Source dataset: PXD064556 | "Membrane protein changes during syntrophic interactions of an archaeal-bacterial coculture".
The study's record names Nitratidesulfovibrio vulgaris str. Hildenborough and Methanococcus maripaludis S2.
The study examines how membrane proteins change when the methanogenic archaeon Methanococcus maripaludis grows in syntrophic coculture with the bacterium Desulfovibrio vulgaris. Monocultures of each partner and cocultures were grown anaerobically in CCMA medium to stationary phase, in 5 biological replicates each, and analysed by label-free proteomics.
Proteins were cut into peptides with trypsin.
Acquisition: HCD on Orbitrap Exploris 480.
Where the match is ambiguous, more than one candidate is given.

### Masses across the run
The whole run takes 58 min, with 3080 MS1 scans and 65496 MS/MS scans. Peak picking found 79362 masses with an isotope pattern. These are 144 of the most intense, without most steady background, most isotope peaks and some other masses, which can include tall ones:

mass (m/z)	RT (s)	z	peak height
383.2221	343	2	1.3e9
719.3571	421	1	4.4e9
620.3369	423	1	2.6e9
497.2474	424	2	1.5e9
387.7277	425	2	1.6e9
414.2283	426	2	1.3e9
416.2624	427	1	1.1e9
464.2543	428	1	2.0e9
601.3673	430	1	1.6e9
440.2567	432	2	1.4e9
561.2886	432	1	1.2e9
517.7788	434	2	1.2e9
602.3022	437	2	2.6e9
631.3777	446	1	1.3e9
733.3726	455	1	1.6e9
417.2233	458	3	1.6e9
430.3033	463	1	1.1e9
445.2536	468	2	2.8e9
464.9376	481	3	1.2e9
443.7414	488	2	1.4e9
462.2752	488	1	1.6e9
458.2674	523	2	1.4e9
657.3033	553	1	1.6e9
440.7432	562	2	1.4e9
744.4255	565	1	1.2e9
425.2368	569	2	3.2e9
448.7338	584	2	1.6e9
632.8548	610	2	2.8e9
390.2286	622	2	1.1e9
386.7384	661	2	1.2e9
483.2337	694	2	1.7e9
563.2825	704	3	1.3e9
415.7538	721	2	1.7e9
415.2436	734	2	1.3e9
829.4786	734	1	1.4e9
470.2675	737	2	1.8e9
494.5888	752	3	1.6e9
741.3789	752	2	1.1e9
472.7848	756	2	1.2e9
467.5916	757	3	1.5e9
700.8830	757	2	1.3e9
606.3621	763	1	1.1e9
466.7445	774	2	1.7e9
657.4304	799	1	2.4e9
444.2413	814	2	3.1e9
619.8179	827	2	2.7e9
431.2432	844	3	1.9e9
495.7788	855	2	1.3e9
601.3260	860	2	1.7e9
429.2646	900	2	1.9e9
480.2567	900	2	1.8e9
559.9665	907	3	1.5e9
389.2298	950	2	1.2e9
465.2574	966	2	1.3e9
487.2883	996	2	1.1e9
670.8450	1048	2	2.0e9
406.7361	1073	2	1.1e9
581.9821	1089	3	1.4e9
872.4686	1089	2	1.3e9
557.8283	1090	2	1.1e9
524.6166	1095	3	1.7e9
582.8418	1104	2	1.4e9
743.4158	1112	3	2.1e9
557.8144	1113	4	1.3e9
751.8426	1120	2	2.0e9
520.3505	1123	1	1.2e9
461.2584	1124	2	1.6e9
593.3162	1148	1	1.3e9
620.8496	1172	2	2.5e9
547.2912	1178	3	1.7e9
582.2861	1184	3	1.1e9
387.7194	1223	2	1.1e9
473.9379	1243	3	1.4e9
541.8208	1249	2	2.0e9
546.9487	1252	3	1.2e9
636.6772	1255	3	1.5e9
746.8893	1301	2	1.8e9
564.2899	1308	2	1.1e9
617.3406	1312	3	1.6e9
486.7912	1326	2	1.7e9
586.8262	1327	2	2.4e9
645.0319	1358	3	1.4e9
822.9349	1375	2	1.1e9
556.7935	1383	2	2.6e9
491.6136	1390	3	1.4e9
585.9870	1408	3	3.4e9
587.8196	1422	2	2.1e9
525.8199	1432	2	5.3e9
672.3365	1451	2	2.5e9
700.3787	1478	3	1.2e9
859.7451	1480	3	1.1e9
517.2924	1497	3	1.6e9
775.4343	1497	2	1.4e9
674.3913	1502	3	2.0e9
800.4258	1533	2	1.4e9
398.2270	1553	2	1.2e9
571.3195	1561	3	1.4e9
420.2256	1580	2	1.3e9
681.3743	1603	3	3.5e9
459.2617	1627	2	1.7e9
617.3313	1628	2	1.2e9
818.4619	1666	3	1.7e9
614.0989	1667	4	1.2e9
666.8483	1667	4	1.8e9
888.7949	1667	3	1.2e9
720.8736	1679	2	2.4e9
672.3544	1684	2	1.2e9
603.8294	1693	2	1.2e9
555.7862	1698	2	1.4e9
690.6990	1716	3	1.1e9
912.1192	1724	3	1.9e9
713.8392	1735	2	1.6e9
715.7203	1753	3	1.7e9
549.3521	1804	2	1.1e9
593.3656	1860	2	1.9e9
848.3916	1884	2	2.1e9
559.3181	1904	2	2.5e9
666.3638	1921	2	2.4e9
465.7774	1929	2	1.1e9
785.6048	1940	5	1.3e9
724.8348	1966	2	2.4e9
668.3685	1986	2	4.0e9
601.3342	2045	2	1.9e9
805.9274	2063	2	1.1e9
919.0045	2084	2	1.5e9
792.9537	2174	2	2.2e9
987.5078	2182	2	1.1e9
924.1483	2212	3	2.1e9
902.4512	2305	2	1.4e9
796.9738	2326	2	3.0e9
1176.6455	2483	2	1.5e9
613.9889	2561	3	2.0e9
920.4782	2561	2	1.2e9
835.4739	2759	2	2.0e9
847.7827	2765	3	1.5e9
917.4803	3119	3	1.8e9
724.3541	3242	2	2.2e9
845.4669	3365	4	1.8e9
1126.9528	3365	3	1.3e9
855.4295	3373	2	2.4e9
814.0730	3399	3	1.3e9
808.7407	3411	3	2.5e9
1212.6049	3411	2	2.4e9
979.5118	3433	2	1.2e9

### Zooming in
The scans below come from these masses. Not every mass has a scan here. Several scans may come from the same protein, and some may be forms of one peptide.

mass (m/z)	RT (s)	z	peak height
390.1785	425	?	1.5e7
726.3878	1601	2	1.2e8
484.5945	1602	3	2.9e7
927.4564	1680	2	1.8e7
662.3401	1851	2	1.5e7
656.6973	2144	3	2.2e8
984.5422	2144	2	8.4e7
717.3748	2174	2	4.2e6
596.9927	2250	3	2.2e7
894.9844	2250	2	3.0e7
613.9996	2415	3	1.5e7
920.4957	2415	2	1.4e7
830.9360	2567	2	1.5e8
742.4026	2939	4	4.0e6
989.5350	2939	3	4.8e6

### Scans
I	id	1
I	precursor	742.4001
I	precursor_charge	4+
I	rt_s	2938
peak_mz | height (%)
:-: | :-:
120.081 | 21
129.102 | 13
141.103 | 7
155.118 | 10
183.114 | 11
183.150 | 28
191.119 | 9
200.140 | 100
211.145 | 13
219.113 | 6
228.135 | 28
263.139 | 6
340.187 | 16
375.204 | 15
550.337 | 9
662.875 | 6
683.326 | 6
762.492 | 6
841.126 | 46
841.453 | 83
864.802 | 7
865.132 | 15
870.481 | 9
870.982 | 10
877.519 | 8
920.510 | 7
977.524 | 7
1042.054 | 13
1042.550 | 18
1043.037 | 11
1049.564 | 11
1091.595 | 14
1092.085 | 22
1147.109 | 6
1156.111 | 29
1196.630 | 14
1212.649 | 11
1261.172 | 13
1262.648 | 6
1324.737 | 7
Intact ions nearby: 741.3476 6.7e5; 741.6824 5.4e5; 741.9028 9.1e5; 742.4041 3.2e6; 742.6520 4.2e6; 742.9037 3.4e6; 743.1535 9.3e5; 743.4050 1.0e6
Ions assigned: 200.140 is a2, 841.126 is y21^3, 1156.111 is y19^2, 228.135 is b2, 183.150 is internal PI-28, 120.081 is F immonium, 1042.550 is y17^2 M+1, 340.187 is internal PIE, 865.132 is y22^3 M+1, 375.204 is b3, 1091.595 is y18^2, 1196.630 is y10, 211.145 is internal PI, 1261.172 is y21^2, 1042.054 is y17^2, 1212.649 is y20^2, 1049.564 is y9, 870.982 is y14^2 M+1, 191.119 is internal FA-28, 550.337 is y4, 870.481 is y14^2, 877.519 is y7, 1324.737 is y11, 977.524 is y16^2, 864.802 is y22^3, 263.139 is internal VY, 219.113 is internal FA, 683.326 is internal PIEVED, 662.875 is y11^2, 1147.109 is y19-18^2, 762.492 is y6
Peptide call: NIFAPIEVEDVWTKKFGDDLVVYIR
Conf.: secure, 99%
Protein: Probable transcription termination protein NusA (nusA, Q6LXI5)

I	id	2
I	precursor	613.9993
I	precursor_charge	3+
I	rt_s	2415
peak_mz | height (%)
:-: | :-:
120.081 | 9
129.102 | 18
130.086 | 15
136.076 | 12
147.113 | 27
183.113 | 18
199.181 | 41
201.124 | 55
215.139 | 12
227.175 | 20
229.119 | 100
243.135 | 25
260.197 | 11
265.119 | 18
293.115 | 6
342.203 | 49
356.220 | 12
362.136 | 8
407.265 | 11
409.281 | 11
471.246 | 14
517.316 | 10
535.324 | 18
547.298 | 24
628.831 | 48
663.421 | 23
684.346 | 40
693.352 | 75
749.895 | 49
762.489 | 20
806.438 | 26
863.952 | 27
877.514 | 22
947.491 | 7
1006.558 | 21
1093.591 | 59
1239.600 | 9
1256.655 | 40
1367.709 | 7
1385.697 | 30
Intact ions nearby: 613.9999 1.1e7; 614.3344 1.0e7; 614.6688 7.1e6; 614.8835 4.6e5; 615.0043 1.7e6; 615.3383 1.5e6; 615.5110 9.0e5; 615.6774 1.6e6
Ions assigned: 229.119 is b2, 693.352 is y11^2, 1093.591 is y9, 201.124 is a2, 749.895 is y12^2, 342.203 is b3, 628.831 is y10^2, 199.181 is internal LI-28, 684.346 is y11-18^2, 1256.655 is y10, 1385.697 is y11, 147.113 is y1, 863.952 is y14^2, 806.438 is y13^2, 243.135 is internal IE, 547.298 is y9^2, 663.421 is y5, 877.514 is y7, 1006.558 is y8, 227.175 is internal LI, 762.489 is y6, 129.102 is y1-18, 265.119 is internal EY-28, 535.324 is y4, 130.086 is y1-17, 471.246 is internal DLIE, 215.139 is internal IE-28, 136.076 is Y immonium, 356.220 is internal LIE, 407.265 is y3, 260.197 is y2, 517.316 is y4-18, 120.081 is F immonium, 293.115 is internal EY
Peptide call: IDLIEYSEDVKQFIK
Conf.: secure, 99%
Protein: Probable transcription termination protein NusA (nusA, Q6LXI5)

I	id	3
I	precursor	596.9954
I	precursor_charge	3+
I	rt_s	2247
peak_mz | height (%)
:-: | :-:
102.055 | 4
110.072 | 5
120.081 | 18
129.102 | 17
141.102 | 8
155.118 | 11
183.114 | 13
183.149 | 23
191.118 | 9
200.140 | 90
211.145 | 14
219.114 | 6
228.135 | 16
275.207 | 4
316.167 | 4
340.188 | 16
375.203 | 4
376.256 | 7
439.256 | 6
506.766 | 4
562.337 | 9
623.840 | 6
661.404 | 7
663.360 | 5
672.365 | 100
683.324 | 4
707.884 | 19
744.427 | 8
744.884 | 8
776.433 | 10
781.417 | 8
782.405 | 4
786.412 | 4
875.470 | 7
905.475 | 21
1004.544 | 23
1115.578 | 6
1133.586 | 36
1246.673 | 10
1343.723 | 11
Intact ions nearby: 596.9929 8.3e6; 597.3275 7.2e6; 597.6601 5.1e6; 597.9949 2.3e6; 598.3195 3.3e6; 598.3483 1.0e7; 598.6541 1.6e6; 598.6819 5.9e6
Against scan 1, the neutral mass is about 1177.61 Da lighter. Shared peaks include scan 1's b2 and b3. Moved by the same mass, divided by the ion's charge: scan 1's y20^2 to 623.840 (y10^2 here), y21^2 to 672.365 (y11^2 here).
Ions assigned: 672.365 is y11^2, 200.140 is a2, 1133.586 is y9, 183.149 is internal PI-28, 1004.544 is y8, 905.475 is y7, 707.884 is y12^2, 120.081 is F immonium, 129.102 is y1-18, 228.135 is b2, 340.188 is internal PIE, 211.145 is internal PI, 1343.723 is y11, 1246.673 is y10, 776.433 is y6, 191.118 is internal FA-28, 562.337 is y4, 781.417 is y13^2, 376.256 is y3, 661.404 is y5, 439.256 is internal PIEV, 623.840 is y10^2, 219.114 is internal FA, 1115.578 is y9-18, 663.360 is y11-18^2, 683.324 is internal PIEVED, 375.203 is b3, 275.207 is y2, 316.167 is internal FAP, 102.055 is E immonium
Peptide call: NIFAPIEVEDVWTKK
Conf.: probable, 90%
Protein: Probable transcription termination protein NusA (nusA, Q6LXI5)

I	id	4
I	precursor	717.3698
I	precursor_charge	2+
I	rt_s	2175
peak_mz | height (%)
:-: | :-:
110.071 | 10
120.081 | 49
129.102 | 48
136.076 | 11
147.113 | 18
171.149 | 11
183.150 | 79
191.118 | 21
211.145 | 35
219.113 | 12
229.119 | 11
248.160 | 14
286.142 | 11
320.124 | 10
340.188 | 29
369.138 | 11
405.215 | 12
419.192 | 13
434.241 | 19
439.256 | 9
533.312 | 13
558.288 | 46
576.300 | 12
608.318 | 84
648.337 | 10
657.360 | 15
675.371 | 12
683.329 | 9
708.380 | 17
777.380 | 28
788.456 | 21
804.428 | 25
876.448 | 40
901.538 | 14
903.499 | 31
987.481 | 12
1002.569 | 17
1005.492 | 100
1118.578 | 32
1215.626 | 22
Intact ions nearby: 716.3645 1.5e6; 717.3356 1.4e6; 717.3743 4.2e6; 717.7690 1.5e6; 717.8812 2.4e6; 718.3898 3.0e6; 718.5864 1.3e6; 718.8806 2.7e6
Ions assigned: 1005.492 is y8, 608.318 is y10^2, 183.150 is internal PI-28, 120.081 is F immonium, 129.102 is y1-18, 558.288 is b5, 876.448 is y7, 211.145 is internal PI, 1118.578 is y9, 340.188 is internal PIE, 777.380 is y6, 1215.626 is y10, 191.118 is a2, 434.241 is y3, 147.113 is y1, 657.360 is b6, 248.160 is y2, 533.312 is y4, 987.481 is y8-18, 219.113 is b2, 229.119 is internal EV, 648.337 is y5, 683.329 is internal PIEVED, 439.256 is internal PIEV
Peptide call: FAPIEVEDVWTK
Conf.: secure, 99%
Protein: Probable transcription termination protein NusA (nusA, Q6LXI5)

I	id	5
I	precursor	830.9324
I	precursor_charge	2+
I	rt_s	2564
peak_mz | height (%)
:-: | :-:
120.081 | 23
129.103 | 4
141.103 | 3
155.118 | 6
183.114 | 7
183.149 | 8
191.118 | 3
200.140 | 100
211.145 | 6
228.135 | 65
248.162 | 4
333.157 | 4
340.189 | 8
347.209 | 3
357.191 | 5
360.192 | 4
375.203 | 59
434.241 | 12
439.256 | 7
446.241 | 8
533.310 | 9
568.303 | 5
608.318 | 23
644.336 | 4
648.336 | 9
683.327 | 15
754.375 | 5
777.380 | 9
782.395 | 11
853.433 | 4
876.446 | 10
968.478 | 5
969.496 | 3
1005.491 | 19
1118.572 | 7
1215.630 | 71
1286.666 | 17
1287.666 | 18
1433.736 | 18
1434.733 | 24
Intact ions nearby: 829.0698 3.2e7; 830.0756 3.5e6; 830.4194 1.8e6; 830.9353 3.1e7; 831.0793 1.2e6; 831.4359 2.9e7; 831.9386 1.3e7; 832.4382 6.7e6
Compared with scan 3, the neutral mass is about 128.11 Da lighter. Shared peaks include that scan's b2 and b3. Shifted by that mass, divided by the ion's charge: that scan's y8 to 876.446 (y7 here), y9 to 1005.491 (y8 here), y10 to 1118.572 (y9 here), y11 to 1215.630 (y10 here), y11^2 to 608.318 (y10^2 here).
Ions assigned: 200.140 is a2, 1215.630 is y10, 228.135 is b2, 375.203 is b3, 1434.733 is y12 M+1, 120.081 is F immonium, 608.318 is y10^2, 1005.491 is y8, 1287.666 is y11 M+1, 1433.736 is y12, 1286.666 is y11, 683.327 is internal PIEVED, 434.241 is y3, 876.446 is y7, 777.380 is y6, 533.310 is y4, 648.336 is y5, 340.189 is internal PIE, 446.241 is b4, 183.149 is internal PI-28, 1118.572 is y9, 439.256 is internal PIEV, 211.145 is internal PI, 357.191 is b3-18, 568.303 is internal PIEVE, 248.162 is y2, 129.103 is y1-18, 347.209 is a3
Peptide call: NIFAPIEVEDVWTK
Conf.: secure, 99%
Protein: Probable transcription termination protein NusA (nusA, Q6LXI5)

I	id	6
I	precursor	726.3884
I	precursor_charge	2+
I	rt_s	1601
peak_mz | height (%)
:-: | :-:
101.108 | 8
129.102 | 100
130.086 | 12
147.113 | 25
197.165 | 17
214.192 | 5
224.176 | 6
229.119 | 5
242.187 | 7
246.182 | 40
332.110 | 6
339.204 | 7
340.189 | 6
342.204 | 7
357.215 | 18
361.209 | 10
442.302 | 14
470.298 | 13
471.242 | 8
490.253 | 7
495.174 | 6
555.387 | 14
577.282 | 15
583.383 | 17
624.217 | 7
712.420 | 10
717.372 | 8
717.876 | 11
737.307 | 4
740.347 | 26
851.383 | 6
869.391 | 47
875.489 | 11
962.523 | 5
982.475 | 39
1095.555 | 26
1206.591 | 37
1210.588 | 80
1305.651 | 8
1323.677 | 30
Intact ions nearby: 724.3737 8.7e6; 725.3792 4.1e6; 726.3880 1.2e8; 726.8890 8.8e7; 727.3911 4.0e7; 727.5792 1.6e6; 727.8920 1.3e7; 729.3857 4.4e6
Ions assigned: 129.102 is y1-18, 1210.588 is y10, 869.391 is y7, 246.182 is y2, 982.475 is y8, 1206.591 is b10, 1323.677 is y11, 740.347 is y6, 1095.555 is y9, 147.113 is y1, 357.215 is b3, 583.383 is b5, 577.282 is y5, 555.387 is a5, 442.302 is a4, 470.298 is b4, 130.086 is y1-17, 717.876 is precursor-17^2, 875.489 is b7, 712.420 is b6, 361.209 is y3, 101.108 is a1, 1305.651 is b11, 242.187 is b2, 339.204 is b3-18, 490.253 is y4, 342.204 is internal IDL, 495.174 is internal YSED, 332.110 is internal SED, 224.176 is b2-18, 340.189 is b3-17, 851.383 is y7-18, 214.192 is a2, 229.119 is internal ID, 962.523 is b8
Peptide call: KIDLIEYSEDVK
Conf.: secure, 99%
Protein: Probable transcription termination protein NusA (nusA, Q6LXI5)

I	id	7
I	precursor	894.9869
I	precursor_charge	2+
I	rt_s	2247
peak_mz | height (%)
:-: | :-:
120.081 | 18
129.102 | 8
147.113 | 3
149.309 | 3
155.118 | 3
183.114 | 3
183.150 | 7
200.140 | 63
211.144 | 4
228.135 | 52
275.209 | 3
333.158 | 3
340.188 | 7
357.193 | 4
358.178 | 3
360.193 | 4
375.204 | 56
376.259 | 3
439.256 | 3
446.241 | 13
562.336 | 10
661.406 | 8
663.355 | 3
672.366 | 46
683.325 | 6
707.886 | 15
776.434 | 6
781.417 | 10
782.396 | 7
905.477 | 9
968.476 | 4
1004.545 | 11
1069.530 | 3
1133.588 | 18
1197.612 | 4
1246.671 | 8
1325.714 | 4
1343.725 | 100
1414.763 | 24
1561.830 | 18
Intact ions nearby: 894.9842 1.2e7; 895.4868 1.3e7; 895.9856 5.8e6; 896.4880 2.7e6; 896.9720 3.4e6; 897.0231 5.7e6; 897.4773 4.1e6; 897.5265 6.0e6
Same neutral mass as scan 3, in a different charge state and at about the same time. Recurring here: that scan's y7, y8, y9, y10, y11, y11^2, y12^2 and y13^2.
Ions assigned: 1343.725 is y11, 200.140 is a2, 375.204 is b3, 228.135 is b2, 672.366 is y11^2, 1414.763 is y12, 120.081 is F immonium, 1133.588 is y9, 1561.830 is y13, 707.886 is y12^2, 446.241 is b4, 1004.545 is y8, 562.336 is y4, 781.417 is y13^2, 905.477 is y7, 129.102 is y1-18, 1246.671 is y10, 661.406 is y5, 340.188 is internal PIE, 183.150 is internal PI-28, 776.434 is y6, 683.325 is internal PIEVED, 1325.714 is y11-18, 211.144 is internal PI, 357.193 is b3-18, 376.259 is y3, 439.256 is internal PIEV, 275.209 is y2, 663.355 is y11-18^2, 147.113 is y1, 358.178 is b3-17
Peptide call: NIFAPIEVEDVWTKK
Conf.: secure, 99%
Protein: Probable transcription termination protein NusA (nusA, Q6LXI5)

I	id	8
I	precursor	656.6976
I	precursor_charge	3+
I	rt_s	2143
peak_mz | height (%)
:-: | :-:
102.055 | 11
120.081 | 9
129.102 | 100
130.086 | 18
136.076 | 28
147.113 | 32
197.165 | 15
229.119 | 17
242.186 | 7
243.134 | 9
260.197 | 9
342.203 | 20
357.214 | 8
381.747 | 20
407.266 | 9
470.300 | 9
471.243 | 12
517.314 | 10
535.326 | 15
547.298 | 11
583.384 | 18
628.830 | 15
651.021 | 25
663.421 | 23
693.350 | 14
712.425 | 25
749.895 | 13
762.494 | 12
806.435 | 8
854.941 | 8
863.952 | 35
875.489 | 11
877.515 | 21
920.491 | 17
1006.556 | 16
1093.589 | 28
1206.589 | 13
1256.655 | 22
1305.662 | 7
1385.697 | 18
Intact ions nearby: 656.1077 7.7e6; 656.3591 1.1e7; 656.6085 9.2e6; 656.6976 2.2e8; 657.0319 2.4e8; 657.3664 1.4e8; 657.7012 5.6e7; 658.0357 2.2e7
Relative to scan 2, the neutral mass is about 128.09 Da heavier. Shared peaks include that scan's y9^2, y10, y10^2, y11, y11^2, y12^2, y13^2 and y14^2. Moved by the same mass: that scan's b2 to 357.214 (b3 here), b3 to 470.300 (b4 here).
Ions assigned: 129.102 is y1-18, 863.952 is y14^2, 147.113 is y1, 136.076 is Y immonium, 1093.589 is y9, 651.021 is precursor-17^3, 712.425 is b6, 663.421 is y5, 1256.655 is y10, 877.515 is y7, 381.747 is y6^2, 342.203 is internal IDL, 1385.697 is y11, 130.086 is y1-17, 583.384 is b5, 920.491 is y15^2, 229.119 is internal ID, 1006.556 is y8, 535.326 is y4, 628.830 is y10^2, 693.350 is y11^2, 749.895 is y12^2, 1206.589 is b10, 471.243 is internal DLIE, 762.494 is y6, 875.489 is b7, 102.055 is E immonium, 547.298 is y9^2, 517.314 is y4-18, 407.266 is y3, 260.197 is y2, 120.081 is F immonium, 470.300 is b4, 243.134 is internal IE, 357.214 is b3, 854.941 is b14^2, 806.435 is y13^2, 242.186 is b2, 1305.662 is b11
Peptide call: KIDLIEYSEDVKQFIK
Conf.: secure, 99%
Protein: Probable transcription termination protein NusA (nusA, Q6LXI5)

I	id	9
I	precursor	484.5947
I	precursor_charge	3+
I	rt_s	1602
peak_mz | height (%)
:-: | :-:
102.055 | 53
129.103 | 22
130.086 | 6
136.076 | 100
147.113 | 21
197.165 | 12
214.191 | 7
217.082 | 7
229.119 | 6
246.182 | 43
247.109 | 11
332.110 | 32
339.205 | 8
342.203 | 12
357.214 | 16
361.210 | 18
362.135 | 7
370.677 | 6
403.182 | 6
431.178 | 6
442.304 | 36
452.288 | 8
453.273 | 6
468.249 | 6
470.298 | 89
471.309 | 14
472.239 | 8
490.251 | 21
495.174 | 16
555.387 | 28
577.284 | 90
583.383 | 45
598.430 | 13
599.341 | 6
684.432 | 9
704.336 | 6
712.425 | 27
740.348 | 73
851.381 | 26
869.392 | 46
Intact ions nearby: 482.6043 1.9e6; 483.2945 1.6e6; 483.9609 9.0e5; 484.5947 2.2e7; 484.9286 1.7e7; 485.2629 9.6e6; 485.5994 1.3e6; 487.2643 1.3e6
Same neutral mass as scan 6, in a different charge state and at about the same time. Recurring here: scan 6's b6, y1, y2, y3, y4, y5, y6 and y7.
Ions assigned: 136.076 is Y immonium, 577.284 is y5, 470.298 is b4, 740.348 is y6, 102.055 is E immonium, 869.392 is y7, 583.383 is b5, 246.182 is y2, 442.304 is a4, 332.110 is internal SED, 555.387 is a5, 712.425 is b6, 851.381 is y7-18, 129.103 is y1-18, 490.251 is y4, 147.113 is y1, 361.210 is y3, 357.214 is b3, 495.174 is internal YSED, 342.203 is internal IDL, 684.432 is a6, 452.288 is b4-18, 339.205 is b3-18, 472.239 is y4-18, 214.191 is a2, 217.082 is internal SE, 453.273 is b4-17, 229.119 is internal ID, 130.086 is y1-17, 431.178 is internal SEDV, 370.677 is y6^2
Peptide call: KIDLIEYSEDVK
Conf.: secure, 99%
Protein: Probable transcription termination protein NusA (nusA, Q6LXI5)

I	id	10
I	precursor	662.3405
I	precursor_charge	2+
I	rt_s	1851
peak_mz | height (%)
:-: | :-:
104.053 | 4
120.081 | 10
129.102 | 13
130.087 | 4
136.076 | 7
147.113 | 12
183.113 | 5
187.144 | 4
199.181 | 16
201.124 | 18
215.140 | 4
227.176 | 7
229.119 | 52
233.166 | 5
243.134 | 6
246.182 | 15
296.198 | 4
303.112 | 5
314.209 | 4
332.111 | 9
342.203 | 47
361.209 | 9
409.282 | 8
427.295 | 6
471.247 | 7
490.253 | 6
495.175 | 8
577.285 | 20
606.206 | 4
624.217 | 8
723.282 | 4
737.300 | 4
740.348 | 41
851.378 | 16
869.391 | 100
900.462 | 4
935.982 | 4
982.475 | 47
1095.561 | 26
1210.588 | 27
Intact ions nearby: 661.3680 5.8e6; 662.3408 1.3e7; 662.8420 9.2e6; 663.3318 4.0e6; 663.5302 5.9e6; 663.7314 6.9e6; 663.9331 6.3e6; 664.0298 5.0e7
Compared with scan 6, this peptide measures about 128.10 Da lighter. The peaks in common include scan 6's y3, y4, y5, y6, y7, y8, y9 and y10. Moved by the same mass: that scan's b3 to 229.119 (b2 here), b4 to 342.203 (b3 here).
Ions assigned: 869.391 is y7, 229.119 is b2, 982.475 is y8, 342.203 is b3, 740.348 is y6, 1210.588 is y10, 1095.561 is y9, 577.285 is y5, 201.124 is a2, 199.181 is internal LI-28, 851.378 is y7-18, 246.182 is y2, 129.102 is y1-18, 147.113 is y1, 361.209 is y3, 332.111 is internal SED, 495.175 is internal YSED, 471.247 is internal DLIE, 227.176 is internal LI, 136.076 is Y immonium, 490.253 is y4, 243.134 is internal IE, 314.209 is a3, 130.087 is y1-17, 215.140 is internal IE-28
Peptide call: IDLIEYSEDVK
Conf.: secure, 99%
Protein: Probable transcription termination protein NusA (nusA, Q6LXI5)

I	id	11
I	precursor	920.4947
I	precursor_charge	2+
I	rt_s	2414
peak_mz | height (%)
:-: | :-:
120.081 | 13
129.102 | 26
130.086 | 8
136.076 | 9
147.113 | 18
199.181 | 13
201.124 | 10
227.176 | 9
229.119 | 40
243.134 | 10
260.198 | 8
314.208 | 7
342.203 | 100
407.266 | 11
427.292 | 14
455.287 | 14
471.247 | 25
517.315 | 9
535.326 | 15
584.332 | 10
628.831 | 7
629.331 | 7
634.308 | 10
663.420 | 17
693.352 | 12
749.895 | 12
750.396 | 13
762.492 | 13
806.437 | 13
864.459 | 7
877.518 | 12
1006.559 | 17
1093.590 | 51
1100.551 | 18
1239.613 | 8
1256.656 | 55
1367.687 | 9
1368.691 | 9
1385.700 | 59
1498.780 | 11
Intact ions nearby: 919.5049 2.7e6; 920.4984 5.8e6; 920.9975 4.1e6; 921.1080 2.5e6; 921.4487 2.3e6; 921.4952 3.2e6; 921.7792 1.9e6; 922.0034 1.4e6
Same neutral mass as scan 2, at another charge and at about the same time. Recurring here: scan 2's y8, y9, y10, y10^2, y11, y11^2, y12^2 and y13^2.
Ions assigned: 342.203 is b3, 1385.700 is y11, 1256.656 is y10, 1093.590 is y9, 229.119 is b2, 129.102 is y1-18, 471.247 is internal DLIE, 147.113 is y1, 663.420 is y5, 1006.559 is y8, 535.326 is y4, 427.292 is a4, 455.287 is b4, 762.492 is y6, 750.396 is y12^2 M+1, 120.081 is F immonium, 199.181 is internal LI-28, 806.437 is y13^2, 749.895 is y12^2, 693.352 is y11^2, 877.518 is y7, 1498.780 is y12, 407.266 is y3, 584.332 is b5, 243.134 is internal IE, 201.124 is a2, 517.315 is y4-18, 136.076 is Y immonium, 227.176 is internal LI, 1368.691 is y11-18 M+1, 1367.687 is y11-18, 260.198 is y2, 130.086 is y1-17, 629.331 is y10^2 M+1, 628.831 is y10^2, 314.208 is a3
Peptide call: IDLIEYSEDVKQFIK
Conf.: secure, 99%
Protein: Probable transcription termination protein NusA (nusA, Q6LXI5)

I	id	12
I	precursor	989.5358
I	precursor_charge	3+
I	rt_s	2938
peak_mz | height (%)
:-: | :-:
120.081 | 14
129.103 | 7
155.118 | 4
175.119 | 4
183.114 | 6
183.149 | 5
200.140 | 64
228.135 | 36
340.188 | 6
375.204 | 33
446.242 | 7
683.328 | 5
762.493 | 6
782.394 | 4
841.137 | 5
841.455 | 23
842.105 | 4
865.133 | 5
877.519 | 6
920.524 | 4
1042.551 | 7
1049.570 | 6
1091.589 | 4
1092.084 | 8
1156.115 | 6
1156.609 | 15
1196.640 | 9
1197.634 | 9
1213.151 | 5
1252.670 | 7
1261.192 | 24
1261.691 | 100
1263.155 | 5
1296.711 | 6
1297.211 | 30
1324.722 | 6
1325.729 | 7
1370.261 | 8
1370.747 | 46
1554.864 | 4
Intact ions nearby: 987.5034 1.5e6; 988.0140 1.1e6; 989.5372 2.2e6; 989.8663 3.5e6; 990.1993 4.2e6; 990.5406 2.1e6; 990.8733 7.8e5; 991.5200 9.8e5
The same neutral mass as scan 1, at another charge and at about the same time. Shared peaks include scan 1's y6, y7, y9, y10, y11, y18^2, y19^2 and y21^2.
Ions assigned: 200.140 is a2, 228.135 is b2, 375.204 is b3, 1261.192 is y21^2, 1156.609 is y19^2 M+1, 120.081 is F immonium, 1197.634 is y10 M+1, 1196.640 is y10, 1092.084 is y18^2 M+1, 446.242 is b4, 1325.729 is y11 M+1, 1252.670 is y21-17^2, 1049.570 is y9, 340.188 is internal PIE, 1324.722 is y11, 1296.711 is y22^2, 877.519 is y7, 762.493 is y6, 1156.115 is y19^2, 683.328 is internal PIEVED, 175.119 is y1, 1091.589 is y18^2
Peptide call: NIFAPIEVEDVWTKKFGDDLVVYIR
Conf.: probable, 90%
Protein: Probable transcription termination protein NusA (nusA, Q6LXI5)

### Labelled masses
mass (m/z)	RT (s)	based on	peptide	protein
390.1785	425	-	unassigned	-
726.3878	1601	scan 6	KIDLIEYSEDVK	nusA
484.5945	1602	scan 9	KIDLIEYSEDVK	nusA
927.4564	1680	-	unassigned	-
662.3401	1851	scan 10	IDLIEYSEDVK	nusA
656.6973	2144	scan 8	KIDLIEYSEDVKQFIK	nusA
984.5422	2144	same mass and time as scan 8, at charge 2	KIDLIEYSEDVKQFIK	nusA
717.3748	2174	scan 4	FAPIEVEDVWTK	nusA
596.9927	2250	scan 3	NIFAPIEVEDVWTKK	nusA
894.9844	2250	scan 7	NIFAPIEVEDVWTKK	nusA
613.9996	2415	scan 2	IDLIEYSEDVKQFIK	nusA
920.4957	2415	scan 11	IDLIEYSEDVKQFIK	nusA
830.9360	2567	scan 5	NIFAPIEVEDVWTK	nusA
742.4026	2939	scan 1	NIFAPIEVEDVWTKKFGDDLVVYIR	nusA
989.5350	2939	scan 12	NIFAPIEVEDVWTKKFGDDLVVYIR	nusA

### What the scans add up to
- Scans 1, 2, 3, 4, 5, 6, 7, 8, 9, 10, 11 and 12: 8 peptides of Probable transcription termination protein NusA (nusA, Q6LXI5). These scans cover residues 64-104 of its 173 residues.